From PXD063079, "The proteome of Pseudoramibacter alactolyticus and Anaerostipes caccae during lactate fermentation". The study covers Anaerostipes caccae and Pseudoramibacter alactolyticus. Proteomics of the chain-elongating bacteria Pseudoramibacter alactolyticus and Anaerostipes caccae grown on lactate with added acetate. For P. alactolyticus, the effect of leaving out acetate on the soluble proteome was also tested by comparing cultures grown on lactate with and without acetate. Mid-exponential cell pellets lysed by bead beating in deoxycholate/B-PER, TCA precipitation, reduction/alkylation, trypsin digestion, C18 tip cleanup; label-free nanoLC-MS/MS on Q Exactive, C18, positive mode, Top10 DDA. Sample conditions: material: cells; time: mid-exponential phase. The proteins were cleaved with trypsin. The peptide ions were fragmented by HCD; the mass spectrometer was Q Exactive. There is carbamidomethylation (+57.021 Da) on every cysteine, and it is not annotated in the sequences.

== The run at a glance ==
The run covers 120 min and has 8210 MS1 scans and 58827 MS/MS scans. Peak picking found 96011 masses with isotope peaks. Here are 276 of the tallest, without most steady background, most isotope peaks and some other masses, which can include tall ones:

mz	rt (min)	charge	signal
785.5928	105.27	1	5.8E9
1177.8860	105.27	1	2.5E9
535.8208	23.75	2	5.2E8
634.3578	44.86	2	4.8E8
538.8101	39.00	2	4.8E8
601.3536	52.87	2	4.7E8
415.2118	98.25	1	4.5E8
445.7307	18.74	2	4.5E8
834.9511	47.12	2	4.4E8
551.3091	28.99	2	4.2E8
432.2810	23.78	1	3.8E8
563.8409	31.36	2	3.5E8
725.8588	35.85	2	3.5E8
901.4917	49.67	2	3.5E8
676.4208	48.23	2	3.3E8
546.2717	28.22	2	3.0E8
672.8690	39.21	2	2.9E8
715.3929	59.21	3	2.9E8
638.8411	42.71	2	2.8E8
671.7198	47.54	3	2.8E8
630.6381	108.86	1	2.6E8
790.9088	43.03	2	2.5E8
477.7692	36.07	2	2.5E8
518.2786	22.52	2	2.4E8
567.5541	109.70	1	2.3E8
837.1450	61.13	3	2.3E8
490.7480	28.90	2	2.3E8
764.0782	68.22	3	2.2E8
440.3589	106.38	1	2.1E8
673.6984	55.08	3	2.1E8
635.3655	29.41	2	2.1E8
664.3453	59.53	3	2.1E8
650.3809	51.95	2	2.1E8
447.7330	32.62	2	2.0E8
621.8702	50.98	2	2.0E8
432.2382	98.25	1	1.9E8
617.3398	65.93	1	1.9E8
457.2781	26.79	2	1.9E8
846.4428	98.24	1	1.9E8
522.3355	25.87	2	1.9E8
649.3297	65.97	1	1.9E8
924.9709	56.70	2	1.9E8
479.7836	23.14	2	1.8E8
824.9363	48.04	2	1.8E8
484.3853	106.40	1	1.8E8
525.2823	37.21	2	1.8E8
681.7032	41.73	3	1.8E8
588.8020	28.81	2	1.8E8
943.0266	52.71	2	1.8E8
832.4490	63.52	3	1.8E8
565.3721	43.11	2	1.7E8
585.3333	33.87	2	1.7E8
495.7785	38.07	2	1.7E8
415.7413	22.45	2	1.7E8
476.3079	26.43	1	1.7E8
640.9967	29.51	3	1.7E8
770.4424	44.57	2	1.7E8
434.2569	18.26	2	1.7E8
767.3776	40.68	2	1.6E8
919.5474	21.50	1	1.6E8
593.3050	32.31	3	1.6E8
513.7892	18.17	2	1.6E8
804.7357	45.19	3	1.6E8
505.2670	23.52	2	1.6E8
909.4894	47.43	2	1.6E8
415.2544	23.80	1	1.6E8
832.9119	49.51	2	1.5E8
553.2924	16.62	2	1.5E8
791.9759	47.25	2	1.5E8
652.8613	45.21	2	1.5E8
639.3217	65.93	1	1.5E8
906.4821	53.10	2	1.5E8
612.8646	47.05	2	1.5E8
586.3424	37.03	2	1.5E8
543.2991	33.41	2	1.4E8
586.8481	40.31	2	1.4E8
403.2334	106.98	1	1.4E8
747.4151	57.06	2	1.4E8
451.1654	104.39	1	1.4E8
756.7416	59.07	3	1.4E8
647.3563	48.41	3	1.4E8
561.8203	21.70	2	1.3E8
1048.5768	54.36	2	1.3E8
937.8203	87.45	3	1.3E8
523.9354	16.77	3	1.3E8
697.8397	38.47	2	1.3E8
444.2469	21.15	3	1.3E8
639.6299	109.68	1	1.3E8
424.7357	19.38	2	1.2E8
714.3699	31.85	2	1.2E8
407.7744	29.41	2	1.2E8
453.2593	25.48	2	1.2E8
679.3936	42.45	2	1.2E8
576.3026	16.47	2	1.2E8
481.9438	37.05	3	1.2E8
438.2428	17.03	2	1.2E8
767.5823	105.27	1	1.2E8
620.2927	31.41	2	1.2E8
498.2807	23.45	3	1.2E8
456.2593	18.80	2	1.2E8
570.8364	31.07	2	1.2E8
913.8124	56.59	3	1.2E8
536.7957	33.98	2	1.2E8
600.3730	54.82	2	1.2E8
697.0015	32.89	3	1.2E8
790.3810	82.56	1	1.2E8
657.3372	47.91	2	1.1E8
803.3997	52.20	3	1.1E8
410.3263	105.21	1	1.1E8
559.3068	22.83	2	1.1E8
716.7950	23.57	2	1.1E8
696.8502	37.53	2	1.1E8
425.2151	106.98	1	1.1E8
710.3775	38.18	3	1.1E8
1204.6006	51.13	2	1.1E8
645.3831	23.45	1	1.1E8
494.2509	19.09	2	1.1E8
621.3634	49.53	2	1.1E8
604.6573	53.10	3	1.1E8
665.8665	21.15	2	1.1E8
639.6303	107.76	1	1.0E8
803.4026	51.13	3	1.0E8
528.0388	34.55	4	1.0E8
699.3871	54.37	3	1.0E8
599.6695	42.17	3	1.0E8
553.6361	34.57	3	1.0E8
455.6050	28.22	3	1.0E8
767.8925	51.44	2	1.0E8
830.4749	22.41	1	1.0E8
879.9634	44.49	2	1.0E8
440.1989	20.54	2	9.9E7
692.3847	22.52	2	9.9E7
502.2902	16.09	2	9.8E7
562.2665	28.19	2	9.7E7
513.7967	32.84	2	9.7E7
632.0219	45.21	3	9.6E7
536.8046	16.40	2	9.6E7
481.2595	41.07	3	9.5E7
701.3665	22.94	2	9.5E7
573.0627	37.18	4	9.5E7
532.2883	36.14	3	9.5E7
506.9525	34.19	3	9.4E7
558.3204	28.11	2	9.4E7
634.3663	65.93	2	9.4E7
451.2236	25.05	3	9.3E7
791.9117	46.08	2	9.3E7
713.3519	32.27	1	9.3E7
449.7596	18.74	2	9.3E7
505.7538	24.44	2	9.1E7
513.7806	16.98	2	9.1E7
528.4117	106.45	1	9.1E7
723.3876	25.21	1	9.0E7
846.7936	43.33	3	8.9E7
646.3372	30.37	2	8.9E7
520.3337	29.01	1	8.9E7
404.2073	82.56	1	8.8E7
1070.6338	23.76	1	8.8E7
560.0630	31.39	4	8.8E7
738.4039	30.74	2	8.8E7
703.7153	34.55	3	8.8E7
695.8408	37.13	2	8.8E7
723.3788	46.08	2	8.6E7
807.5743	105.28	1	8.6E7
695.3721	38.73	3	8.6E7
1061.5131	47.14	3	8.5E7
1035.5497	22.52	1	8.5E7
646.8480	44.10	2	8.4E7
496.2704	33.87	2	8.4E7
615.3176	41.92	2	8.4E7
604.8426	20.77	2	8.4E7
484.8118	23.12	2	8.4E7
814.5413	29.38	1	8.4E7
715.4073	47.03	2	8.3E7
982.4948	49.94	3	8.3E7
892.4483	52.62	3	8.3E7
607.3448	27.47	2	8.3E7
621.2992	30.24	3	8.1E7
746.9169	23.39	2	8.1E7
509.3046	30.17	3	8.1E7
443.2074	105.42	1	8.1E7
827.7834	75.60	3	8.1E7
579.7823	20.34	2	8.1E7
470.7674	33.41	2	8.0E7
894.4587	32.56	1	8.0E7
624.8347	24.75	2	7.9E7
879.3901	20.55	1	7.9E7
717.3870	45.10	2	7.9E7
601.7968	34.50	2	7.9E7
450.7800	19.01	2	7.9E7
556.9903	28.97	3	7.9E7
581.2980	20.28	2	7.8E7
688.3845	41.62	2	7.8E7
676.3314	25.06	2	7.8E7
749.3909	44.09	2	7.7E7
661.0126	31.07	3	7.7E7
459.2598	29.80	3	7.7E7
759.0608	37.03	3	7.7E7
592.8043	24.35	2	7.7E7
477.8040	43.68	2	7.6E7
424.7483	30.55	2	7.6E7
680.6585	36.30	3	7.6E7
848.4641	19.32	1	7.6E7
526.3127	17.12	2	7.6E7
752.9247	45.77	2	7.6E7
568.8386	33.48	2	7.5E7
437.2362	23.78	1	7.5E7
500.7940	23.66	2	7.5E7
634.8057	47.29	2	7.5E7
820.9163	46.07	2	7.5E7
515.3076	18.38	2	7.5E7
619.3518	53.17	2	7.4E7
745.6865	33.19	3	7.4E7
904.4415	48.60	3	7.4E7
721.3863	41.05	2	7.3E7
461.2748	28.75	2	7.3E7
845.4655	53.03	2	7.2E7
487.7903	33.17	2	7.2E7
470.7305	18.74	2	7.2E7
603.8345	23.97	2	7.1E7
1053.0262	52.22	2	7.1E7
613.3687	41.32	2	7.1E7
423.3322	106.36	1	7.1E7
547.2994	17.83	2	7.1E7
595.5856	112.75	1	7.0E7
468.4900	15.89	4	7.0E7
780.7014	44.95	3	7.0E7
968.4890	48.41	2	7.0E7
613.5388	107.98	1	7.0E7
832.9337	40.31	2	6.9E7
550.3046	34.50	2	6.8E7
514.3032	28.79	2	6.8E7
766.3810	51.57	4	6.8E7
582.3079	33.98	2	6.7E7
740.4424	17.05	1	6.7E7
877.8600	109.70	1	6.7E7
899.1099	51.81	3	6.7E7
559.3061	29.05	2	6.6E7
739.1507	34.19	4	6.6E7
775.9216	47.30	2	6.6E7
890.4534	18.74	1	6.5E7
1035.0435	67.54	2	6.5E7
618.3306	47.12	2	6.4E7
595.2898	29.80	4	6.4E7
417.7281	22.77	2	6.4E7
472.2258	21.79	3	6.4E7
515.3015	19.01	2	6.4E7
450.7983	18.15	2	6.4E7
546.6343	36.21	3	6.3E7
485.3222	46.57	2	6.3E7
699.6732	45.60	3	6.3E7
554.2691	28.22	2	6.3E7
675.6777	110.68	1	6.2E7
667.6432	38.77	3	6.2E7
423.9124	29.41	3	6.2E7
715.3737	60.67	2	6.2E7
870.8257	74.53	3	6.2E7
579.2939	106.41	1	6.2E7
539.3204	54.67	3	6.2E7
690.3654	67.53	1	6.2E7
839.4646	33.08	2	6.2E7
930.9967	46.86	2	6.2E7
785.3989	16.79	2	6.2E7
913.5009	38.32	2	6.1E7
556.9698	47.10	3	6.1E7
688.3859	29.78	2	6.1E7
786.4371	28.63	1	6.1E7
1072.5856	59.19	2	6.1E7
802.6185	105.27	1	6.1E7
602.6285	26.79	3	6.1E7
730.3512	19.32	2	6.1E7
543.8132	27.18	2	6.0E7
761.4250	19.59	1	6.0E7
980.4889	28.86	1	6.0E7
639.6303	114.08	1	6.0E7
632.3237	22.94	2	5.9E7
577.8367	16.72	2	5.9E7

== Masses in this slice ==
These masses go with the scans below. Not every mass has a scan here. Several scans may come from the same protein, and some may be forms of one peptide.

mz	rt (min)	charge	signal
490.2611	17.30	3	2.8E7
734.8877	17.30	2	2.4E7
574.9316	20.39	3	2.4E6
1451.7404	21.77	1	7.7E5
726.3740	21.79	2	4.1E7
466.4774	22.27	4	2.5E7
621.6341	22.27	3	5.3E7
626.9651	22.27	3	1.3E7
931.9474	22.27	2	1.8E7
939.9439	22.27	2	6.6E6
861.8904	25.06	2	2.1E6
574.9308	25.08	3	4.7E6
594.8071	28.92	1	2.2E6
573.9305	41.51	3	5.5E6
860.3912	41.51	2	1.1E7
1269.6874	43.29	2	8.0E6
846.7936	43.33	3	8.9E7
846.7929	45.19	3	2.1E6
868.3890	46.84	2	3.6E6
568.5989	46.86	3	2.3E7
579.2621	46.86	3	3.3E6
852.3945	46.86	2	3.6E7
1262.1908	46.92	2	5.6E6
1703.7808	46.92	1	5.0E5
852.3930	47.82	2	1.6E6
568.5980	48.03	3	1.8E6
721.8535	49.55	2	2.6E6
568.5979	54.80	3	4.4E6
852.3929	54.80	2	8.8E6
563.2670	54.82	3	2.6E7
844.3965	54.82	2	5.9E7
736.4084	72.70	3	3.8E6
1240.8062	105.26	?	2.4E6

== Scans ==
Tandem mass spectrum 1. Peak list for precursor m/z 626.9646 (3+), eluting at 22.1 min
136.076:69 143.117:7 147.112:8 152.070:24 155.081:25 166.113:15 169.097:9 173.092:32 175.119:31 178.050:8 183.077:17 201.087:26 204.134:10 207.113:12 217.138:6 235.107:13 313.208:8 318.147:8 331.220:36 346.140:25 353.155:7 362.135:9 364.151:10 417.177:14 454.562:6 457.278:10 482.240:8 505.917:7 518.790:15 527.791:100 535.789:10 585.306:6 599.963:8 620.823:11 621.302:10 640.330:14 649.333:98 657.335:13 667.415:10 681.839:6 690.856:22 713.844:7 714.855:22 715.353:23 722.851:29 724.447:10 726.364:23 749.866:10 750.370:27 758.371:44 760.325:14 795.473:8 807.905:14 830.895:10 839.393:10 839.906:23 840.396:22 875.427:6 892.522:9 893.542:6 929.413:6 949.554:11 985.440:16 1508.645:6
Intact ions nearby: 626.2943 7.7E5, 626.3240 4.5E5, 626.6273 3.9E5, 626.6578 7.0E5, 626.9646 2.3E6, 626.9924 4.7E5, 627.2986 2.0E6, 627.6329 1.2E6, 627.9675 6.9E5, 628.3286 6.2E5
Candidate sequences:
- EAYAM(ox)GADHGTLISDRR (very high, 99%)
Protein: Electron transfer flavoprotein small subunit (ANACAC_01351, B0MCQ9, Anaerostipes caccae)
Labelled peaks: y1 175.119; y2 331.220; y2++ 166.113; y9++ 527.791; y10++ 585.306; y11++ 620.823; y12++ 649.333; y13++ 722.851; y14++ 758.371; y14+++ 505.917; y15++ 839.906; y16++ 875.427; b2 201.087; b3 364.151; y2-H2O 313.208; y9-H2O++ 518.790; y12-H2O++ 640.330; y13-CH4SO++ 690.856; y13-H2O++ 713.844; y15-CH4SO++ 807.905; y15-H2O++ 830.895; b2-H2O 183.077; b3-H2O 346.140; b4-H2O 417.177; a2 173.092; internal AY-CO 207.113; internal AY 235.107; Imm-Y 136.076

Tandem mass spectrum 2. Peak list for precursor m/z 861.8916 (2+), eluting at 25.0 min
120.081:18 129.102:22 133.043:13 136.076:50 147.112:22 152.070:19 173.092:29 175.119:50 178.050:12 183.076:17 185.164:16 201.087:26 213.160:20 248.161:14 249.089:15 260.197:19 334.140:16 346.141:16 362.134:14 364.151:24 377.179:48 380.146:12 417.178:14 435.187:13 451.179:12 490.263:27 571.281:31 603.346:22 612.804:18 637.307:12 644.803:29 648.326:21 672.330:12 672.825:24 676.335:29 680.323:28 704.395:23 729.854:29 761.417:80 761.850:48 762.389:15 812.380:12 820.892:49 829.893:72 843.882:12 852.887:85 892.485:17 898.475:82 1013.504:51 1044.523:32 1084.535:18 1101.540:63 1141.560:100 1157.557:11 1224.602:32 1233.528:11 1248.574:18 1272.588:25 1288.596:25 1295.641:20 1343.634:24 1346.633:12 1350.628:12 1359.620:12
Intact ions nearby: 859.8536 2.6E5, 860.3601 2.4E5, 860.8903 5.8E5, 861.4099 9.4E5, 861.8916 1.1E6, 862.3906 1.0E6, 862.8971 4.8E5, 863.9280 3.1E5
Compared with scan 1, the neutral mass is about 156.10 Da lighter. Shared peaks include scan 1's b2, b3 and y1. Moved by the same mass, divided by the ion's charge: that scan's y12++ to 571.281 (y11++ here), y13++ to 644.803 (y12++ here), y14++ to 680.323 (y13++ here), y15++ to 761.850 (y14++ here).
Candidate sequences:
- EAYAM(ox)GADHGTLISDR (very high, 99%)
Protein: Electron transfer flavoprotein small subunit (ANACAC_01351, B0MCQ9, Anaerostipes caccae)
Labelled peaks: y1 175.119; y3 377.179; y4 490.263; y5 603.346; y6 704.395; y7 761.417; y8 898.475; y9 1013.504; y10 1084.535; y11 1141.560; y11++ 571.281; y12 1288.596; y12++ 644.803; y13 1359.620; y13++ 680.323; y14++ 761.850; b2 201.087; b3 364.151; b4 435.187; b12 1233.528; y12-CH4SO 1224.602; y12-CH4SO++ 612.804; y13-CH4SO 1295.641; y13-CH4SO++ 648.326; y14-CH4SO++ 729.854; b2-H2O 183.076; b3-H2O 346.141; b4-H2O 417.178; a2 173.092; parent-CH4SO++ 829.893; parent-H2O++ 852.887; Imm-Y 136.076

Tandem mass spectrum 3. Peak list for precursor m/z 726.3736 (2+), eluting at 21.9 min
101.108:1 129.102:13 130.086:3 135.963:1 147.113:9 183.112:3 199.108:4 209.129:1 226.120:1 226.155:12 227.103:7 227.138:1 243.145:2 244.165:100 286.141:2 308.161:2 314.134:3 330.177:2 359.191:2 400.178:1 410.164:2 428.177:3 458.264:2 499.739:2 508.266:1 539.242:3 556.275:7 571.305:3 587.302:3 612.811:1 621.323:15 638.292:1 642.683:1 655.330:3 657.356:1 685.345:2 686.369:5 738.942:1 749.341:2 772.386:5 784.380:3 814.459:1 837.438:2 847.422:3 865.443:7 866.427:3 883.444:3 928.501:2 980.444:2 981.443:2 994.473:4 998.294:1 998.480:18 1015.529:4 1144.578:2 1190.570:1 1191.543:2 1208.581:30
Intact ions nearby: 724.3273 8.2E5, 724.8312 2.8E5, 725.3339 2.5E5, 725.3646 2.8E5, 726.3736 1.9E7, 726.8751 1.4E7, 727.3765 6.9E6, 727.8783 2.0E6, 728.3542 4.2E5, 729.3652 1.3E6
Candidate sequences:
- (pyro)-QVPESNKVEVDPK (very high, 99%)
Protein: Electron transfer flavoprotein small subunit (ANACAC_01351, B0MCQ9, Anaerostipes caccae)
Labelled peaks: y1 147.113; y2 244.165; y3 359.191; y4 458.264; y5 587.302; y6 686.369; y7 814.459; y8 928.501; y9 1015.529; y9++ 508.266; y10 1144.578; y11++ 621.323; b3 308.161; b8 865.443; b9 994.473; b11 1208.581; y1-H2O 129.102; y1-NH3 130.086; y2-H2O 226.155; y2-NH3 227.138; y11-NH3++ 612.811; b7-NH3 749.341; b8-H2O 847.422; b11-H2O 1190.570; b11-NH3 1191.543; a2 183.112; internal PE-CO 199.108; internal PE 227.103; internal NK 243.145; internal PES 314.134; internal SNK 330.177; internal PESN 428.177; internal PESNK 556.275; Imm-K 101.108

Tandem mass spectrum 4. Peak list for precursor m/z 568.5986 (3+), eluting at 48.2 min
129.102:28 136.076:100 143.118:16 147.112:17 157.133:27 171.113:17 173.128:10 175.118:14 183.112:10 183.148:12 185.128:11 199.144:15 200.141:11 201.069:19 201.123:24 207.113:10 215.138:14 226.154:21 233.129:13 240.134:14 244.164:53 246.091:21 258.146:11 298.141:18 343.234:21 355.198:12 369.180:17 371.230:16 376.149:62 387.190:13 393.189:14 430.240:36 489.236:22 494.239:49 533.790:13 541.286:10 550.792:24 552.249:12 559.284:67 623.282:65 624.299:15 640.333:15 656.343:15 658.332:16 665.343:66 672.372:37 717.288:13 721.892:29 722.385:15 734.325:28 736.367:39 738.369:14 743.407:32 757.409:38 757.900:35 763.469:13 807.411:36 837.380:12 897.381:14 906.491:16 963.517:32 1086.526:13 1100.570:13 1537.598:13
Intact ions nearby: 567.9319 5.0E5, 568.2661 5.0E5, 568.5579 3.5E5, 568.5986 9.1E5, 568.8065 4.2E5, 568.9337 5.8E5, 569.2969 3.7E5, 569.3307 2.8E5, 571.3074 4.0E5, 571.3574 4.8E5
Candidate sequences:
- MNPYDLYALETAM(ox)R (very high, 99%)
Protein: Electron transfer flavoprotein small subunit (ANACAC_01351, B0MCQ9, Anaerostipes caccae)
Labelled peaks: y1 175.118; y3 393.189; y4 494.239; y5 623.282; y6 736.367; b2 246.091; b6 734.325; b7 897.381; y4-CH4SO 430.240; y5-CH4SO 559.284; y6-CH4SO 672.372; y7-CH4SO 743.407; b6-NH3 717.288; internal PYD 376.149; internal PYDL 489.236; Imm-Y 136.076

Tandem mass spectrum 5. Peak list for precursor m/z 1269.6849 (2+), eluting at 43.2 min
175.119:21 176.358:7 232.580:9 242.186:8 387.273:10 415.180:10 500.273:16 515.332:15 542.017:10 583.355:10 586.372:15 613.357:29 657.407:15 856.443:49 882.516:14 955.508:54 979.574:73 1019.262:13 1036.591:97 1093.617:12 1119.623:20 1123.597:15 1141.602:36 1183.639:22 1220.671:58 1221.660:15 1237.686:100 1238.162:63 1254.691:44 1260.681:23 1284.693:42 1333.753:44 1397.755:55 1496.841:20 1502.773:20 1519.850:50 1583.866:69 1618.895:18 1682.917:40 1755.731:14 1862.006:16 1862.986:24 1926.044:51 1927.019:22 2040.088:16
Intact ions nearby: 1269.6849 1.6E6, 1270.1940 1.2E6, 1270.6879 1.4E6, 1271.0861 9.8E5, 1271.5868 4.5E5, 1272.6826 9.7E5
Candidate sequences:
- LKEELGGEVSVITM(ox)GPPQAAQVIR (very high, 99%)
Protein: Electron transfer flavoprotein small subunit (ANACAC_01351, B0MCQ9, Anaerostipes caccae)
Labelled peaks: y1 175.119; y3 387.273; y4 515.332; y5 586.372; y6 657.407; y8 882.516; y9 979.574; y10 1036.591; y11 1183.639; y12 1284.693; y13 1397.755; y14 1496.841; y15 1583.866; y16 1682.917; y19 1926.044; b2 242.186; b4 500.273; b5 613.357; b8 856.443; b9 955.508; b11 1141.602; b12 1254.691; b14 1502.773; y11-CH4SO 1119.623; y12-CH4SO 1220.671; y19-CH4SO 1862.006; b11-H2O 1123.597; b12-NH3 1237.686; parent-H2O++ 1260.681

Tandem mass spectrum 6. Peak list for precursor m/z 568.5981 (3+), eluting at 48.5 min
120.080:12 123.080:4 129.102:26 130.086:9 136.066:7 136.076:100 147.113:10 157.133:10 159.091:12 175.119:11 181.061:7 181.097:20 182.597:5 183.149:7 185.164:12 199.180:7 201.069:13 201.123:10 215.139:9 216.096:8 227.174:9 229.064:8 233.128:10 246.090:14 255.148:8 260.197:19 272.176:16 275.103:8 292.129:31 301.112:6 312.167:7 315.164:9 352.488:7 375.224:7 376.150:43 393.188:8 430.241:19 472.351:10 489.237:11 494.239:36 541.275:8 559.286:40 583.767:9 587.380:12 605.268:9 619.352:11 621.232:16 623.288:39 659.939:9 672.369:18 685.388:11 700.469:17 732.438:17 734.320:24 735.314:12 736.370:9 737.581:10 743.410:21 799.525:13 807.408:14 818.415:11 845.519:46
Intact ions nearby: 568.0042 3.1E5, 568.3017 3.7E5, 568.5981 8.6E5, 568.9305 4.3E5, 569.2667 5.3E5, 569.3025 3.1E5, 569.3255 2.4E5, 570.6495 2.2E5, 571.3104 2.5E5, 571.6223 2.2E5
The same precursor as scan 4 and at about the same time. Shared peaks include scan 4's b2, b6, y1, y3, y4, y5 and y6.
Candidate sequences:
- MNPYDLYALETAM(ox)R (very high, 99%)
Protein: Electron transfer flavoprotein small subunit (ANACAC_01351, B0MCQ9, Anaerostipes caccae)
Labelled peaks: y1 175.119; y3 393.188; y4 494.239; y5 623.288; y6 736.370; y7 807.408; b2 246.090; b5 621.232; b6 734.320; y4-CH4SO 430.241; y5-CH4SO 559.286; y5-H2O 605.268; y6-CH4SO 672.369; b2-NH3 229.064; internal PYD 376.150; internal PYDL 489.237; Imm-Y 136.076

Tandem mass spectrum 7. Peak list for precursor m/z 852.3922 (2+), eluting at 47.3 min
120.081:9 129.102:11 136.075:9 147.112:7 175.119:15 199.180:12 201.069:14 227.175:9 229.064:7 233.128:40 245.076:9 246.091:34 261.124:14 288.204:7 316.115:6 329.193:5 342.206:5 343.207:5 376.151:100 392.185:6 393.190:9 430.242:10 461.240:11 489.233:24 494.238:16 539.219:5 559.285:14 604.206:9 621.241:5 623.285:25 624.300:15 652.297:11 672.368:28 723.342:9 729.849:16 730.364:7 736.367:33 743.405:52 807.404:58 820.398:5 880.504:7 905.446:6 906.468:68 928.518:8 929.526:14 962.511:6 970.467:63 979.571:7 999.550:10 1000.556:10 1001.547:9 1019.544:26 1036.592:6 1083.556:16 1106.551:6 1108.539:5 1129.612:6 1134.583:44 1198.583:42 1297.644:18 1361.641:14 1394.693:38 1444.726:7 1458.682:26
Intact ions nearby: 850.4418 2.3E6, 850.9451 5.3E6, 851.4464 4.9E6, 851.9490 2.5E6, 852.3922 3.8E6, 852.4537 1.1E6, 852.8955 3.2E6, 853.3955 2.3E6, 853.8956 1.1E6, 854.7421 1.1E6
Same neutral mass as scan 6, at another charge. The peaks in common include that scan's b2, b5, y1, y3, y4, y5, y6 and y7.
Candidate sequences:
- MNPYDLYALETAM(ox)R (very high, 99%)
Protein: Electron transfer flavoprotein small subunit (ANACAC_01351, B0MCQ9, Anaerostipes caccae)
Labelled peaks: y1 175.119; y3 393.190; y4 494.238; y5 623.285; y6 736.367; y7 807.404; y8 970.467; y9 1083.556; y10 1198.583; y11 1361.641; y12 1458.682; y12++ 729.849; b2 246.091; b5 621.241; y3-CH4SO 329.193; y4-CH4SO 430.242; y5-CH4SO 559.285; y6-CH4SO 672.368; y7-CH4SO 743.405; y8-CH4SO 906.468; y10-CH4SO 1134.583; y11-CH4SO 1297.644; y12-CH4SO 1394.693; b2-NH3 229.064; b5-NH3 604.206; parent-CH4SO++ 820.398; internal PYD 376.151; internal YDL 392.185; internal PYDL 489.233; internal PYDLY 652.297; Imm-Y 136.075

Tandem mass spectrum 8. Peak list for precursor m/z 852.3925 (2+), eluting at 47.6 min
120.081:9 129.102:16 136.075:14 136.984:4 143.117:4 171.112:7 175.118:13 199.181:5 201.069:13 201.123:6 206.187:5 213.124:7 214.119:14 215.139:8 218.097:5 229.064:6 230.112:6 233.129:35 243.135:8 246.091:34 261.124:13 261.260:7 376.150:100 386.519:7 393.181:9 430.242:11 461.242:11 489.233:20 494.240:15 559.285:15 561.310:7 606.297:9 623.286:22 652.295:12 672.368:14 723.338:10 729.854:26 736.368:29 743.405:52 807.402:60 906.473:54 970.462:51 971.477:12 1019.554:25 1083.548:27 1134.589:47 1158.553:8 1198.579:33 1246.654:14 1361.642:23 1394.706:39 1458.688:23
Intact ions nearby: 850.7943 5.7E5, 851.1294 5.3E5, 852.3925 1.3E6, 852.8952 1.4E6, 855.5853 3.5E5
The same precursor as scan 7 and at about the same time. Recurring here: scan 7's y6, y7, y8, y9, y10, y11, y12 and y12++.
Candidate sequences:
- MNPYDLYALETAM(ox)R (very high, 99%)
Protein: Electron transfer flavoprotein small subunit (ANACAC_01351, B0MCQ9, Anaerostipes caccae)
Labelled peaks: y1 175.118; y4 494.240; y5 623.286; y6 736.368; y7 807.402; y8 970.462; y9 1083.548; y10 1198.579; y11 1361.642; y12 1458.688; y12++ 729.854; b2 246.091; y4-CH4SO 430.242; y5-CH4SO 559.285; y6-CH4SO 672.368; y7-CH4SO 743.405; y8-CH4SO 906.473; y9-CH4SO 1019.554; y12-CH4SO 1394.706; b2-NH3 229.064; a2 218.097; internal PYD 376.150; internal PYDL 489.233; internal PYDLY 652.295; internal PYDLYA 723.338; Imm-Y 136.075

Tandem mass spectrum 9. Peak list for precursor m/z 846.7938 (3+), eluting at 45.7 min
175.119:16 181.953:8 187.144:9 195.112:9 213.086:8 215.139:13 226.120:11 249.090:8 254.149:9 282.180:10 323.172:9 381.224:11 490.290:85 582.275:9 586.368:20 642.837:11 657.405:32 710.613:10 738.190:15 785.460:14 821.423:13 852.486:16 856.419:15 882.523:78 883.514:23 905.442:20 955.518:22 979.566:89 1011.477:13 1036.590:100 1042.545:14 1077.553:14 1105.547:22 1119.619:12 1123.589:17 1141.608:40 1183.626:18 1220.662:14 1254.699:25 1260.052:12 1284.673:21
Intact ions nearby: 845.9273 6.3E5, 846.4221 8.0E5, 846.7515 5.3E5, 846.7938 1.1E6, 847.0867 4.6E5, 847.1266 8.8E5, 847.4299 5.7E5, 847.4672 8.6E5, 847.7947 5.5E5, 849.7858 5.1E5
Same neutral mass as scan 5, at another charge, but 3 min later. The peaks in common include scan 5's y1, y5, y6, y8, y9, y10, y11 and y12.
Candidate sequences:
- LKEELGGEVSVITM(ox)GPPQAAQVIR (very high, 99%)
Protein: Electron transfer flavoprotein small subunit (ANACAC_01351, B0MCQ9, Anaerostipes caccae)
Labelled peaks: y1 175.119; y5 586.368; y6 657.405; y7 785.460; y8 882.523; y9 979.566; y9++ 490.290; y10 1036.590; y11 1183.626; y12 1284.673; y12++ 642.837; b9 955.518; b10 1042.545; b11 1141.608; b12 1254.699; b11-H2O 1123.589; internal IT-CO 187.144; internal PP 195.112; internal IT 215.139; internal PQ 226.120; internal TM(ox) 249.090; internal PPQ 323.172

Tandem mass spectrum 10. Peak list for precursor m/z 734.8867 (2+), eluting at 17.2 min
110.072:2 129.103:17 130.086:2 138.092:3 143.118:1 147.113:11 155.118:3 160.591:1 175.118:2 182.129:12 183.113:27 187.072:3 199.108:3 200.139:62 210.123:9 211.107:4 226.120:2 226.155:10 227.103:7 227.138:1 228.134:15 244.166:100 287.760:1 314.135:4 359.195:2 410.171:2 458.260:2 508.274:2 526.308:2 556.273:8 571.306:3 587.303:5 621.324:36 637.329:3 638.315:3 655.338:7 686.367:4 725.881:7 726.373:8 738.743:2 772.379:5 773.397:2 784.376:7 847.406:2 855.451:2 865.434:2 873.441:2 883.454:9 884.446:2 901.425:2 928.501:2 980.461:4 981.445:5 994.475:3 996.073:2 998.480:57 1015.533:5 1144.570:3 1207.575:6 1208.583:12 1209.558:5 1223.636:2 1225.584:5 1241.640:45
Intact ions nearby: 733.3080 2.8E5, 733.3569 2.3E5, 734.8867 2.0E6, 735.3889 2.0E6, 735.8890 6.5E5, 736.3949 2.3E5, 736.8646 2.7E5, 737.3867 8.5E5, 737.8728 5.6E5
Relative to scan 3, this peptide measures about 17.03 Da heavier. The peaks in common include scan 3's y4, y5, y6, y8, y9, y9++, y10 and y11++. Moved by the same mass: that scan's b11 to 1225.584.
Candidate sequences:
- QVPESNKVEVDPK (very high, 99%)
Protein: Electron transfer flavoprotein small subunit (ANACAC_01351, B0MCQ9, Anaerostipes caccae)
Labelled peaks: y1 147.113; y2 244.166; y3 359.195; y4 458.260; y5 587.303; y6 686.367; y8 928.501; y9 1015.533; y9++ 508.274; y10 1144.570; y11 1241.640; y11++ 621.324; b2 228.134; b11 1225.584; y1-H2O 129.103; y1-NH3 130.086; y2-H2O 226.155; y2-NH3 227.138; y11-H2O 1223.636; b2-H2O 210.123; b2-NH3 211.107; b8-NH3 865.434; b9-NH3 994.475; b11-H2O 1207.575; b11-NH3 1208.583; a2 200.139; parent-H2O++ 725.881; parent-NH3++ 726.373; internal PE-CO 199.108; internal PE 227.103; internal PES 314.135; internal PESNK 556.273; internal PESNKV 655.338

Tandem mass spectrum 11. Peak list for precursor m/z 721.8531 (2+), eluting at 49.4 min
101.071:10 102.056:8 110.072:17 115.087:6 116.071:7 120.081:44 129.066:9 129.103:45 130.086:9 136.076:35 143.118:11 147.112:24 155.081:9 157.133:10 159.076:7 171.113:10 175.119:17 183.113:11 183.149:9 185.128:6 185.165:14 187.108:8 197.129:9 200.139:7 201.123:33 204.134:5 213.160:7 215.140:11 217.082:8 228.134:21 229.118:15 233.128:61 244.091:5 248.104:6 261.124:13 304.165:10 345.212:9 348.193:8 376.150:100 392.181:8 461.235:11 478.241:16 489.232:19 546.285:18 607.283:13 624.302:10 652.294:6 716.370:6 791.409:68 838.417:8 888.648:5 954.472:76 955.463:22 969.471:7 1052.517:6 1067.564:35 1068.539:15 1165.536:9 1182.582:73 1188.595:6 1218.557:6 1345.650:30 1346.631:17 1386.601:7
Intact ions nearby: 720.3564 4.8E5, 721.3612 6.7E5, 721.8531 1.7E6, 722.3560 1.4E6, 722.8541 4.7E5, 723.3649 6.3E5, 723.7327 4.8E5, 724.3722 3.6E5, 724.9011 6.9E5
Candidate sequences:
- PYDLYALETAMR (very high, 99%)
Protein: Electron transfer flavoprotein small subunit (ANACAC_01351, B0MCQ9, Anaerostipes caccae)
Labelled peaks: y1 175.119; y4 478.241; y5 607.283; y7 791.409; y8 954.472; y9 1067.564; y10 1182.582; y11 1345.650; b2 261.124; b3 376.150; b4 489.232; b5 652.294; a2 233.128; a5 624.302; internal AL-CO 157.133; internal AL 185.128; internal DL-CO 201.123; internal DL 229.118; internal LYA 348.193; internal YDL 392.181; Imm-E 102.056; Imm-Y 136.076

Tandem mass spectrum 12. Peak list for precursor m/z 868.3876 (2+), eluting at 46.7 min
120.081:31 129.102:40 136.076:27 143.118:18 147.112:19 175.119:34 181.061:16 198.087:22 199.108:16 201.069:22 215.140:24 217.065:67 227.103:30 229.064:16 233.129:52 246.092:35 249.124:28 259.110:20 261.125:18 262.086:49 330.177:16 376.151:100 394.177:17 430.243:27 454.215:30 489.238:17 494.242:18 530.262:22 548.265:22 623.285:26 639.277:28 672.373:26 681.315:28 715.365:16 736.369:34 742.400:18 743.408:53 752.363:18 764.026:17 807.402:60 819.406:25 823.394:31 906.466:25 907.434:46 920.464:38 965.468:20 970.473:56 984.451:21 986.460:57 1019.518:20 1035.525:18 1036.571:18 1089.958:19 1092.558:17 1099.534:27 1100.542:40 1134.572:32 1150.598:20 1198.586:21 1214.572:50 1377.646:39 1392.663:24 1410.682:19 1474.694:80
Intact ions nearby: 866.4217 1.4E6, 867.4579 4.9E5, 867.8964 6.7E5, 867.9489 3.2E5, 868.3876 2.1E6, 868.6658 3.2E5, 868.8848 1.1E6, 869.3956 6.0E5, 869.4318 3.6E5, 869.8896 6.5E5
Candidate sequences:
- M(ox)NPYDLYALETAM(diox)R (moderate, 80%)
Protein: Electron transfer flavoprotein small subunit (ANACAC_01351, B0MCQ9, Anaerostipes caccae), if the peptide is right
Labelled peaks: y1 175.119; y5 639.277; y6 752.363; y7 823.394; y8 986.460; y9 1099.534; y10 1214.572; y11 1377.646; y12 1474.694; b2 262.086; b2-CH4SO 198.087; internal PYD 376.151; internal PYDL 489.238; Imm-Y 136.076

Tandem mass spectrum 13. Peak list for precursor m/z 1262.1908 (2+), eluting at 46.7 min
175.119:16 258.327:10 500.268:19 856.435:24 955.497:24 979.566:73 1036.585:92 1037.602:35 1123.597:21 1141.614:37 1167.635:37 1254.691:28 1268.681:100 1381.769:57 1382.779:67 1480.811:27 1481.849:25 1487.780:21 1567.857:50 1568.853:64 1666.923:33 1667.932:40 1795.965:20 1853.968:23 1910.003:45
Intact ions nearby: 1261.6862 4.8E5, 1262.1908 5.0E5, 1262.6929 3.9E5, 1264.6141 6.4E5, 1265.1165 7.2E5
Candidate sequences:
- LKEELGGEVSVITMGPPQAAQVIR isolated at M+1 (very high, 99%)
Protein: Electron transfer flavoprotein small subunit (ANACAC_01351, B0MCQ9, Anaerostipes caccae)
Labelled peaks: y1 175.119; y9 979.566; y10 1036.585; y11 1167.635; y12 1268.681; y13 1381.769; y14 1480.811; y15 1567.857; y16 1666.923; y17 1795.965; y19 1910.003; b4 500.268; b8 856.435; b9 955.497; b11 1141.614; b12 1254.691; b11-H2O 1123.597; y13 M+1 1382.779; y15 M+1 1568.853; y16 M+1 1667.932

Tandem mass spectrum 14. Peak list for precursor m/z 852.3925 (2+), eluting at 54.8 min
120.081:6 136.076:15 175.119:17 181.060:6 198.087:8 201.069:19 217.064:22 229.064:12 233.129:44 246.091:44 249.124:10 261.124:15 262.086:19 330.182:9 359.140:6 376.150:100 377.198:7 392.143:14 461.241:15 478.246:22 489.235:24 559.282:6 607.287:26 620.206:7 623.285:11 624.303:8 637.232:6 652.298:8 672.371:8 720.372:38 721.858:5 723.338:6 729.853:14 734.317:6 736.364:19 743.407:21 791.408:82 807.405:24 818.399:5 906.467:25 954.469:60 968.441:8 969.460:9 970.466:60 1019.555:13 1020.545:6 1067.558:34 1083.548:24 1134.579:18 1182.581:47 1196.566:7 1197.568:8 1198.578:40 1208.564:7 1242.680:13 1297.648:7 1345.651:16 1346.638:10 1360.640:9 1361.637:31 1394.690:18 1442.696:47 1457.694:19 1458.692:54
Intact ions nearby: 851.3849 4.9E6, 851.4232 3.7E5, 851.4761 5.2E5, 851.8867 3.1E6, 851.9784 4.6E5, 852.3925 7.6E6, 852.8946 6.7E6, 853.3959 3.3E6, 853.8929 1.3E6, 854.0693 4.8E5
Compared with scan 11, this peptide measures about 261.08 Da heavier. The peaks in common include scan 11's y1, y4, y5, y7, y8, y9, y10 and y11. Shifted by that mass: scan 11's b3 to 637.232 (b5 here).
Candidate sequences:
- M(ox)NPYDLYALETAMR (high, 95%)
Protein: Electron transfer flavoprotein small subunit (ANACAC_01351, B0MCQ9, Anaerostipes caccae)
Labelled peaks: y1 175.119; y3 377.198; y4 478.246; y5 607.287; y6 720.372; y7 791.408; y8 954.469; y9 1067.558; y10 1182.581; y11 1345.651; y12 1442.696; y12++ 721.858; b2 262.086; b3 359.140; b5 637.232; b2-CH4SO 198.087; b5-NH3 620.206; internal PYD 376.150; internal PYDL 489.235; internal PYDLY 652.298; internal PYDLYA 723.338; Imm-Y 136.076

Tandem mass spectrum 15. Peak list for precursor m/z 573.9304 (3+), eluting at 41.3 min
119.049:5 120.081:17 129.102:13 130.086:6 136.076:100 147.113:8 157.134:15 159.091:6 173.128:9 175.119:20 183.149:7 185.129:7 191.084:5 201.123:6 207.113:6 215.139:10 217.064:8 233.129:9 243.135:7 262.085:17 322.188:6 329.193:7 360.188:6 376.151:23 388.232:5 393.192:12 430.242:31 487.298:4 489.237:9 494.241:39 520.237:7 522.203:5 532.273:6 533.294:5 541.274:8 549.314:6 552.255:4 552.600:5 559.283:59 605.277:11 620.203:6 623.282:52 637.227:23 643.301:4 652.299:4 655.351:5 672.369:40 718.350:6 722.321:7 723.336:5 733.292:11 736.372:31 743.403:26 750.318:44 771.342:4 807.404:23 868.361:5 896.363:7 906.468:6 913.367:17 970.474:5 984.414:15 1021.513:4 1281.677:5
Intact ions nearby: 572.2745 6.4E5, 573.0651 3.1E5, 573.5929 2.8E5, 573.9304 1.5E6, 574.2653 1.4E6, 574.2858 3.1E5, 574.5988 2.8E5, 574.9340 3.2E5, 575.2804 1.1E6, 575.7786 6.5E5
Compared with scan 4, this peptide measures about 16.00 Da heavier. Recurring here: that scan's y1, y3, y4, y5 and y6. Moved by the same mass: that scan's b2 to 262.085, b6 to 750.318, b7 to 913.367.
Candidate sequences:
- M(ox)NPYDLYALETAM(ox)R (very high, 99%)
Protein: Electron transfer flavoprotein small subunit (ANACAC_01351, B0MCQ9, Anaerostipes caccae)
Labelled peaks: y1 175.119; y3 393.192; y4 494.241; y5 623.282; y6 736.372; y7 807.404; y8 970.474; b2 262.085; b4 522.203; b5 637.227; b6 750.318; b7 913.367; b8 984.414; y3-CH4SO 329.193; y4-CH4SO 430.242; y5-CH4SO 559.283; y5-H2O 605.277; y6-CH4SO 672.369; y6-H2O 718.350; y7-CH4SO 743.403; y8-CH4SO 906.468; b5-NH3 620.203; b6-NH3 733.292; b7-NH3 896.363; a6 722.321; parent-CH4SO+++ 552.600; internal AL-CO 157.134; internal AL 185.129; internal LE-CO 215.139; internal LE 243.135; internal PYD 376.151; internal PYDL 489.237; internal PYDLY 652.299; internal PYDLYA 723.336; Imm-Y 136.076

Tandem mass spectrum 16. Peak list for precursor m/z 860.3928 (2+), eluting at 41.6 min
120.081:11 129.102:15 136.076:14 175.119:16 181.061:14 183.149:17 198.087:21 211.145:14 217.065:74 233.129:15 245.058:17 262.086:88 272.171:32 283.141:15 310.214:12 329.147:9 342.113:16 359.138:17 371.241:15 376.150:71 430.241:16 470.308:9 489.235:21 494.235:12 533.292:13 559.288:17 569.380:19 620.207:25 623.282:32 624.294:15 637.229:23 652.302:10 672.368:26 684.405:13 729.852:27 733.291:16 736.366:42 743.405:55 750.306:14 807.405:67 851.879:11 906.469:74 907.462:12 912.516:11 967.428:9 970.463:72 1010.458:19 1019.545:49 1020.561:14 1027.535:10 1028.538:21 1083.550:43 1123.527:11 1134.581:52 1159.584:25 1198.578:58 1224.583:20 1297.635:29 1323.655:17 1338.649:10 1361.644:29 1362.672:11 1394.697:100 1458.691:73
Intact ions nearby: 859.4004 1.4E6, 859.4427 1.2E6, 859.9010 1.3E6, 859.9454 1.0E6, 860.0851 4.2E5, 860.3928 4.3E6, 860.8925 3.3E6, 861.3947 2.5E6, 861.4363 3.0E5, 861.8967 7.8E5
Same neutral mass as scan 15, at another charge and at about the same time. The peaks in common include that scan's b5, b6, y1, y4, y5, y6, y7 and y8.
Candidate sequences:
- M(ox)NPYDLYALETAM(ox)R (very high, 99%)
Protein: Electron transfer flavoprotein small subunit (ANACAC_01351, B0MCQ9, Anaerostipes caccae)
Labelled peaks: y1 175.119; y4 494.235; y5 623.282; y6 736.366; y7 807.405; y8 970.463; y9 1083.550; y10 1198.578; y11 1361.644; y12 1458.691; y12++ 729.852; b2 262.086; b3 359.138; b5 637.229; b6 750.306; y4-CH4SO 430.241; y5-CH4SO 559.288; y6-CH4SO 672.368; y7-CH4SO 743.405; y8-CH4SO 906.469; y10-CH4SO 1134.581; y11-CH4SO 1297.635; y12-CH4SO 1394.697; b2-CH4SO 198.087; b2-NH3 245.058; b3-NH3 342.113; b5-NH3 620.207; b6-NH3 733.291; parent-NH3++ 851.879; internal PYD 376.150; internal PYDL 489.235; internal PYDLY 652.302; Imm-Y 136.076

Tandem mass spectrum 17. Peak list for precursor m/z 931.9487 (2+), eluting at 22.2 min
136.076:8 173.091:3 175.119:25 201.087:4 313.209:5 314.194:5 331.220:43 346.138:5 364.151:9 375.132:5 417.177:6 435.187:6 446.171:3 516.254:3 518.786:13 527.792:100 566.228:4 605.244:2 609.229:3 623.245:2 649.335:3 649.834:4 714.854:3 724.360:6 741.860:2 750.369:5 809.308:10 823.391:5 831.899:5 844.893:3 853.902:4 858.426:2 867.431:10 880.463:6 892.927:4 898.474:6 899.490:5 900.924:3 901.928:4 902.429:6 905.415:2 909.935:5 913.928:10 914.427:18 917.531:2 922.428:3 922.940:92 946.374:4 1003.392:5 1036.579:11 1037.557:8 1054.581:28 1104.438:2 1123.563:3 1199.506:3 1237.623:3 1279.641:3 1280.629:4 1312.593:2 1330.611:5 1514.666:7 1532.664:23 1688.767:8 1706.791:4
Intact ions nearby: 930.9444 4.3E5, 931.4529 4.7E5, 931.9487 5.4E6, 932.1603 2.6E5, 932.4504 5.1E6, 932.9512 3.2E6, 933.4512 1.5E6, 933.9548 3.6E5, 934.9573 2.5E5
Against scan 1, this peptide measures about 15.99 Da lighter. Shared peaks include scan 1's b2, b3, y1, y2, y9++ and y12++. Shifted by that mass, divided by the ion's charge: that scan's y13++ to 714.854, y14++ to 750.369, y15++ to 831.899, y16++ to 867.431.
Candidate sequences:
- EAYAMGADHGTLISDRR (very high, 99%)
Protein: Electron transfer flavoprotein small subunit (ANACAC_01351, B0MCQ9, Anaerostipes caccae)
Labelled peaks: y1 175.119; y2 331.220; y9 1054.581; y9++ 527.792; y12++ 649.335; y13++ 714.854; y14++ 750.369; y15++ 831.899; y16++ 867.431; b2 201.087; b3 364.151; b4 435.187; b5 566.228; b6 623.245; b8 809.308; b9 946.374; b10 1003.392; b11 1104.438; b13 1330.611; b15 1532.664; b16 1688.767; b16++ 844.893; y2-H2O 313.209; y2-NH3 314.194; y4-NH3 516.254; y9-H2O 1036.579; y9-NH3 1037.557; y9-H2O++ 518.786; y12-H2O 1279.641; y12-NH3 1280.629; y14-NH3++ 741.860; y15-NH3++ 823.391; y16-H2O++ 858.426; b3-H2O 346.138; b4-H2O 417.177; b6-H2O 605.244; b12-H2O 1199.506; b13-H2O 1312.593; b15-H2O 1514.666; a2 173.091; parent-H2O++ 922.940; internal MGAD 375.132; Imm-Y 136.076; y12++ M+1 649.834

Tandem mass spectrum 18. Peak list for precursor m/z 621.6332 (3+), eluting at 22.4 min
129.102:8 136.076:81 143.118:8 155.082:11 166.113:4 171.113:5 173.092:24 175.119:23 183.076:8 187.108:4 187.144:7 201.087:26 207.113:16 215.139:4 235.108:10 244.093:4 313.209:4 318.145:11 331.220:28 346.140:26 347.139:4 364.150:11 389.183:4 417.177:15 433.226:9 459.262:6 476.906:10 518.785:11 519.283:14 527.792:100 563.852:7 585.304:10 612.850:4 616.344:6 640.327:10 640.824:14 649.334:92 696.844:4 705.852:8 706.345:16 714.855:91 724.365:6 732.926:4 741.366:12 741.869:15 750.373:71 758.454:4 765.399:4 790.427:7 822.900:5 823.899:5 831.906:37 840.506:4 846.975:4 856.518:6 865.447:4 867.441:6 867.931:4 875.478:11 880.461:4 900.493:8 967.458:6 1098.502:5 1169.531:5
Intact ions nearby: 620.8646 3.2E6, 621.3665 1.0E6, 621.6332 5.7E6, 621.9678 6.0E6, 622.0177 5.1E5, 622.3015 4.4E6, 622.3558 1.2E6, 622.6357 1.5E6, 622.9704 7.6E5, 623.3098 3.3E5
The same neutral mass as scan 17, in a different charge state and at about the same time. The peaks in common include that scan's b3, y1, y2, y9++, y12++, y13++, y14++ and y15++.
Candidate sequences:
- EAYAMGADHGTLISDRR (very high, 99%)
Protein: Electron transfer flavoprotein small subunit (ANACAC_01351, B0MCQ9, Anaerostipes caccae)
Labelled peaks: y1 175.119; y2 331.220; y2++ 166.113; y8++ 459.262; y9++ 527.792; y10++ 585.304; y12++ 649.334; y13++ 714.855; y14++ 750.373; y15++ 831.906; b2 201.087; b3 364.150; y2-H2O 313.209; y8-NH3 900.493; y9-H2O++ 518.785; y9-NH3++ 519.283; y12-H2O++ 640.327; y12-NH3++ 640.824; y13-H2O++ 705.852; y13-NH3++ 706.345; y14-H2O++ 741.366; y15-H2O++ 822.900; b2-H2O 183.076; b3-H2O 346.140; b4-H2O 417.177; a2 173.092; internal TL-CO 187.144; internal AY-CO 207.113; internal TL 215.139; internal AY 235.108; internal GAD 244.093; Imm-Y 136.076; y14-H2O++ M+1 741.869

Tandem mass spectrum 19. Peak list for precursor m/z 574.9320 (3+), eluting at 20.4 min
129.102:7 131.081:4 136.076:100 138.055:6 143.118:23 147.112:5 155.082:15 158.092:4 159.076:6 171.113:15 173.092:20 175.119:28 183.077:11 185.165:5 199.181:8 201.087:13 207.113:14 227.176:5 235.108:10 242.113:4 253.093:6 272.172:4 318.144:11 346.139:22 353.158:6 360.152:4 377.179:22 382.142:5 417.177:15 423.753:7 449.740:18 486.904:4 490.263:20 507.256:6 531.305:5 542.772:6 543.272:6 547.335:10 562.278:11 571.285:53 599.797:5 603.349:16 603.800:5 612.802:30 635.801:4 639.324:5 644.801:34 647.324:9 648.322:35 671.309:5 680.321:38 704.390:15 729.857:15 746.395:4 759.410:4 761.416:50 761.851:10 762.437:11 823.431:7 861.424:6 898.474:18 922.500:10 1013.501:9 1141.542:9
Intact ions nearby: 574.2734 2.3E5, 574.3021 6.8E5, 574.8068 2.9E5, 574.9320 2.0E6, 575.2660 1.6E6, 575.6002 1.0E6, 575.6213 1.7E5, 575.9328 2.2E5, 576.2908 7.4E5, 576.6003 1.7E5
Same neutral mass as scan 2, in a different charge state, but 5 min earlier. The peaks in common include that scan's y6, y7, y8, y9, y11++, y12++, y13++ and y14++.
Candidate sequences:
- EAYAM(ox)GADHGTLISDR (very high, 99%)
Protein: Electron transfer flavoprotein small subunit (ANACAC_01351, B0MCQ9, Anaerostipes caccae)
Labelled peaks: y1 175.119; y3 377.179; y4 490.263; y5 603.349; y6 704.390; y7 761.416; y8 898.474; y8++ 449.740; y9 1013.501; y9++ 507.256; y10++ 542.772; y11++ 571.285; y12++ 644.801; y13++ 680.321; y14++ 761.851; b2 201.087; y1-NH3 158.092; y3-NH3 360.152; y11-H2O++ 562.278; y12-CH4SO++ 612.802; y12-H2O++ 635.801; y13-CH4SO++ 648.322; y13-H2O++ 671.309; y14-CH4SO++ 729.857; b2-H2O 183.077; b3-H2O 346.139; b4-H2O 417.177; a2 173.092; internal GT-CO 131.081; internal GT 159.076; internal LI-CO 199.181; internal AY-CO 207.113; internal LI 227.176; internal AY 235.108; internal DH 253.093; internal YAM(ox) 382.142; Imm-Y 136.076; y10++ M+1 543.272

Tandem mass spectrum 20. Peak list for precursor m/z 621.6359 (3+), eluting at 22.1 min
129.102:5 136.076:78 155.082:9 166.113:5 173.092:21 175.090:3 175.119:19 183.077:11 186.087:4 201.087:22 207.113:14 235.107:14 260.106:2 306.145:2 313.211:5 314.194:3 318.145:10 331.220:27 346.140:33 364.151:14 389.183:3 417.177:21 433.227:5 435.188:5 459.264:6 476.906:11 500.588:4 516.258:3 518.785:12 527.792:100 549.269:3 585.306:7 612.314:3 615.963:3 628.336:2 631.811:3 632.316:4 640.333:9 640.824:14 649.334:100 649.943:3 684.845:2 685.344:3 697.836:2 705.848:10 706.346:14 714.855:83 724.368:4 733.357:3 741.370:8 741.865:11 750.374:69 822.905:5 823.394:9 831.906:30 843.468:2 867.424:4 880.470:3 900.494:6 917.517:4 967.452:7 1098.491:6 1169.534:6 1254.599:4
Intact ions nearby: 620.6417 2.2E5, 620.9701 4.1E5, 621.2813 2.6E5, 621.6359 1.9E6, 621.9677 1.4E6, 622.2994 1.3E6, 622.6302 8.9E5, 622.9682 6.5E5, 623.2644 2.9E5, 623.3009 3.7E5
Same neutral mass as scan 17, in a different charge state and at about the same time. The peaks in common include that scan's y1, y2, y9++, y12++, y13++, y14++, y15++ and y16++.
Candidate sequences:
- EAYAMGADHGTLISDRR (very high, 99%)
Protein: Electron transfer flavoprotein small subunit (ANACAC_01351, B0MCQ9, Anaerostipes caccae)
Labelled peaks: y1 175.119; y2 331.220; y2++ 166.113; y8 917.517; y8++ 459.264; y9++ 527.792; y10++ 585.306; y12++ 649.334; y13++ 714.855; y14++ 750.374; y14+++ 500.588; y15++ 831.906; y16++ 867.424; b2 201.087; b3 364.151; b4 435.188; y2-H2O 313.211; y2-NH3 314.194; y4-NH3 516.258; y7-NH3 843.468; y8-NH3 900.494; y9-H2O++ 518.785; y11-NH3++ 612.314; y12-H2O++ 640.333; y12-NH3++ 640.824; y13-H2O++ 705.848; y13-NH3++ 706.346; y14-H2O++ 741.370; y14-NH3++ 741.865; y15-H2O++ 822.905; y15-NH3++ 823.394; b2-H2O 183.077; b3-H2O 346.140; b4-H2O 417.177; a2 173.092; parent-NH3+++ 615.963; internal AY-CO 207.113; internal AY 235.107; internal AMG 260.106; internal AYA 306.145; Imm-Y 136.076

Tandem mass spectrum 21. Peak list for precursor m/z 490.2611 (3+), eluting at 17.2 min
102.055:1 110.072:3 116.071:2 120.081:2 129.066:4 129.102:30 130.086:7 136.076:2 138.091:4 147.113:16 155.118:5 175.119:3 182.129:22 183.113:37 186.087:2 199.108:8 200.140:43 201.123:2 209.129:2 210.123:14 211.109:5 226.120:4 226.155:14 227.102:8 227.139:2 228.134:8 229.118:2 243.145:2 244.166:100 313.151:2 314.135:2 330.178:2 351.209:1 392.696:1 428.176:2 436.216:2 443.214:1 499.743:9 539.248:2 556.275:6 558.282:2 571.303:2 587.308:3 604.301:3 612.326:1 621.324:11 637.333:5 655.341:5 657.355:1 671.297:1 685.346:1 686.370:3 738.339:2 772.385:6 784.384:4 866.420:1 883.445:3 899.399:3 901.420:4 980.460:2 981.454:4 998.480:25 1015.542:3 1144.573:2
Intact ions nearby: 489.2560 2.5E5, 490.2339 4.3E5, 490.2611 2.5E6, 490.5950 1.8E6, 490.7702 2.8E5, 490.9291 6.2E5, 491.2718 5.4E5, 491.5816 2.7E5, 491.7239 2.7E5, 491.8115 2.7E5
Same neutral mass as scan 10, at another charge and at about the same time. Shared peaks include that scan's b2, y1, y2, y5, y6, y9, y10 and y11++.
Candidate sequences:
- QVPESNKVEVDPK (very high, 99%)
Protein: Electron transfer flavoprotein small subunit (ANACAC_01351, B0MCQ9, Anaerostipes caccae)
Labelled peaks: y1 147.113; y2 244.166; y5 587.308; y6 686.370; y9 1015.542; y10 1144.573; y11++ 621.324; b2 228.134; y1-H2O 129.102; y1-NH3 130.086; y2-H2O 226.155; y2-NH3 227.139; b2-H2O 210.123; b2-NH3 211.109; b4-H2O 436.216; b11-H2O++ 604.301; a2 200.140; internal PE-CO 199.108; internal VE-CO 201.123; internal PE 227.102; internal VE 229.118; internal NK 243.145; internal PES 314.135; internal SNK 330.178; internal PESN 428.176; internal VEVD 443.214; internal PESNK 556.275; internal PESNKV 655.341; Imm-E 102.055

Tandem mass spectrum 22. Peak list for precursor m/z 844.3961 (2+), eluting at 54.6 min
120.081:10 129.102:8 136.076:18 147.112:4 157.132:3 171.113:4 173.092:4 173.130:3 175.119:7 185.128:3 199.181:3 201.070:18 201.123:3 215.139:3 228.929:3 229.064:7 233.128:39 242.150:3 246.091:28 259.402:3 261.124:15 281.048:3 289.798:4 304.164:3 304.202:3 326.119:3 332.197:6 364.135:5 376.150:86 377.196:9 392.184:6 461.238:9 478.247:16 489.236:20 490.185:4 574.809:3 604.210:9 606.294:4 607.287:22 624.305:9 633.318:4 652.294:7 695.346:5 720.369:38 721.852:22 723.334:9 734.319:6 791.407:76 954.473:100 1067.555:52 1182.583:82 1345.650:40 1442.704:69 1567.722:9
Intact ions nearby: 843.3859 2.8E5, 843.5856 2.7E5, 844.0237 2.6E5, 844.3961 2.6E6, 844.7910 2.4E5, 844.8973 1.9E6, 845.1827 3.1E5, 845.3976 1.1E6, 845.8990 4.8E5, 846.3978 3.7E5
Compared with scan 7, the neutral mass is about 15.99 Da lighter. The peaks in common include that scan's b2 and y1. Shifted by that mass: that scan's y3 to 377.196, y4 to 478.247, y5 to 607.287, y6 to 720.369, y7 to 791.407.
Candidate sequences:
- MNPYDLYALETAMR (very high, 99%)
Protein: Electron transfer flavoprotein small subunit (ANACAC_01351, B0MCQ9, Anaerostipes caccae)
Labelled peaks: y1 175.119; y3 377.196; y4 478.247; y5 607.287; y6 720.369; y7 791.407; y8 954.473; y9 1067.555; y10 1182.583; y11 1345.650; y12 1442.704; y12++ 721.852; b2 246.091; b6 734.319; b2-NH3 229.064; b3-NH3 326.119; b5-NH3 604.210; internal AL-CO 157.132; internal TA 173.092; internal AL 185.128; internal PY-CO 233.128; internal PY 261.124; internal PYD 376.150; internal YDL 392.184; internal PYDL 489.236; internal PYDLY 652.294; internal PYDLYA 723.334; Imm-Y 136.076

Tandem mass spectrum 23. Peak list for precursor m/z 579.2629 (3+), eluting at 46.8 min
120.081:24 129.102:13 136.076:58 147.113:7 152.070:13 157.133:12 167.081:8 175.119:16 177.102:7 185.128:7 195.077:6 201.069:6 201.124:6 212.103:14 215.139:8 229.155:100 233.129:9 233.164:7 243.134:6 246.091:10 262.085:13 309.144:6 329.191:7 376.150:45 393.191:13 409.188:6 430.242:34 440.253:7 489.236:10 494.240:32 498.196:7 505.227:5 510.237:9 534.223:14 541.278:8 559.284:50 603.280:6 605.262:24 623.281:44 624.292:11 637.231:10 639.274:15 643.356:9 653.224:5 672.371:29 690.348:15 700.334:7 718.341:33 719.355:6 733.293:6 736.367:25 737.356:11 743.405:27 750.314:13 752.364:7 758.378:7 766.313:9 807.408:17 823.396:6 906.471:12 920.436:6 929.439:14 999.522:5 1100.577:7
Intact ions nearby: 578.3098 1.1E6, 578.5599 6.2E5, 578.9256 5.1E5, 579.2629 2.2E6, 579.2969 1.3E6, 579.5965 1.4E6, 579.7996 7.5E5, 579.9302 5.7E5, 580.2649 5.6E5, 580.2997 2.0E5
Compared with scan 16, this peptide measures about 16.00 Da heavier. The peaks in common include that scan's b2, b5, b6 and y1. Shifted by that mass: scan 16's y4 to 510.237, y5 to 639.274, y6 to 752.364, y7 to 823.396.
Candidate sequences:
- M(ox)NPYDLYALETAM(diox)R (moderate, 65%)
- MNP(ox)YDLYALETAM(diox)R (very low, 5%)
Protein: Electron transfer flavoprotein small subunit (ANACAC_01351, B0MCQ9, Anaerostipes caccae), if the peptide is right
Labelled peaks for the first candidate: y1 175.119; y3 409.188; y4 510.237; y5 639.274; y6 752.364; y7 823.396; b2 262.085; b5 637.231; b6 750.314; y9-H2O++ 541.278; b6-NH3 733.293; Imm-Y 136.076

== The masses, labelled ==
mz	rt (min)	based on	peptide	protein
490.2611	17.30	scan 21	QVPESNKVEVDPK	Electron transfer flavoprotein small subunit (B0MCQ9)
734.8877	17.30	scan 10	QVPESNKVEVDPK	Electron transfer flavoprotein small subunit (B0MCQ9)
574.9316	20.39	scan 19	EAYAM(ox)GADHGTLISDR	Electron transfer flavoprotein small subunit (B0MCQ9)
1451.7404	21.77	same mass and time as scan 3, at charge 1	(pyro)-QVPESNKVEVDPK	Electron transfer flavoprotein small subunit (B0MCQ9)
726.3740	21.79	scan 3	(pyro)-QVPESNKVEVDPK	Electron transfer flavoprotein small subunit (B0MCQ9)
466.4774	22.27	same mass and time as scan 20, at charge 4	EAYAMGADHGTLISDRR	Electron transfer flavoprotein small subunit (B0MCQ9)
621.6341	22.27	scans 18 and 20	EAYAMGADHGTLISDRR	Electron transfer flavoprotein small subunit (B0MCQ9)
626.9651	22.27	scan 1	EAYAM(ox)GADHGTLISDRR	Electron transfer flavoprotein small subunit (B0MCQ9)
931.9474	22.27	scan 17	EAYAMGADHGTLISDRR	Electron transfer flavoprotein small subunit (B0MCQ9)
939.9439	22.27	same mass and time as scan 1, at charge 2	EAYAM(ox)GADHGTLISDRR	Electron transfer flavoprotein small subunit (B0MCQ9)
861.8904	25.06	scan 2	EAYAM(ox)GADHGTLISDR	Electron transfer flavoprotein small subunit (B0MCQ9)
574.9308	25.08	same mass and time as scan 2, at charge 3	EAYAM(ox)GADHGTLISDR	Electron transfer flavoprotein small subunit (B0MCQ9)
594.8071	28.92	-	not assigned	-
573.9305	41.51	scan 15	M(ox)NPYDLYALETAM(ox)R	Electron transfer flavoprotein small subunit (B0MCQ9)
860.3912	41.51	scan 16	M(ox)NPYDLYALETAM(ox)R	Electron transfer flavoprotein small subunit (B0MCQ9)
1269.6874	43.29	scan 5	LKEELGGEVSVITM(ox)GPPQAAQVIR	Electron transfer flavoprotein small subunit (B0MCQ9)
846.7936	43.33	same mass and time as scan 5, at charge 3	LKEELGGEVSVITM(ox)GPPQAAQVIR	Electron transfer flavoprotein small subunit (B0MCQ9)
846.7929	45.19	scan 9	LKEELGGEVSVITM(ox)GPPQAAQVIR	Electron transfer flavoprotein small subunit (B0MCQ9)
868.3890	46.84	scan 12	M(ox)NPYDLYALETAM(diox)R (uncertain)	Electron transfer flavoprotein small subunit (B0MCQ9), if the peptide is right
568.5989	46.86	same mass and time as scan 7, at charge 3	MNPYDLYALETAM(ox)R	Electron transfer flavoprotein small subunit (B0MCQ9)
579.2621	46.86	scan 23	M(ox)NPYDLYALETAM(diox)R (uncertain)	Electron transfer flavoprotein small subunit (B0MCQ9), if the peptide is right
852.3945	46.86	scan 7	MNPYDLYALETAM(ox)R	Electron transfer flavoprotein small subunit (B0MCQ9)
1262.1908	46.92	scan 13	LKEELGGEVSVITMGPPQAAQVIR isolated at M+1	Electron transfer flavoprotein small subunit (B0MCQ9)
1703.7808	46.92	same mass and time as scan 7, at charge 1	MNPYDLYALETAM(ox)R	Electron transfer flavoprotein small subunit (B0MCQ9)
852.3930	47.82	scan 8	MNPYDLYALETAM(ox)R	Electron transfer flavoprotein small subunit (B0MCQ9)
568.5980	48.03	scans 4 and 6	MNPYDLYALETAM(ox)R	Electron transfer flavoprotein small subunit (B0MCQ9)
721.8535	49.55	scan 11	PYDLYALETAMR	Electron transfer flavoprotein small subunit (B0MCQ9)
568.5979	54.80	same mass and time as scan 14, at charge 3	M(ox)NPYDLYALETAMR	Electron transfer flavoprotein small subunit (B0MCQ9)
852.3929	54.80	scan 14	M(ox)NPYDLYALETAMR	Electron transfer flavoprotein small subunit (B0MCQ9)
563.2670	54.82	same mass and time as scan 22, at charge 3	MNPYDLYALETAMR	Electron transfer flavoprotein small subunit (B0MCQ9)
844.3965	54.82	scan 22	MNPYDLYALETAMR	Electron transfer flavoprotein small subunit (B0MCQ9)
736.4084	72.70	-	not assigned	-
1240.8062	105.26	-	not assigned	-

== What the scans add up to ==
- Scans 1, 2, 3, 4, 5, 6, 7, 8, 9, 10, 11, 13, 14, 15, 16, 17, 18, 19, 20, 21 and 22: 6 peptides of Electron transfer flavoprotein small subunit (ANACAC_01351, B0MCQ9, Anaerostipes caccae). These scans cover residues 33-45 and 58-112 of its 286 residues. Scans 12 and 23 may belong here too.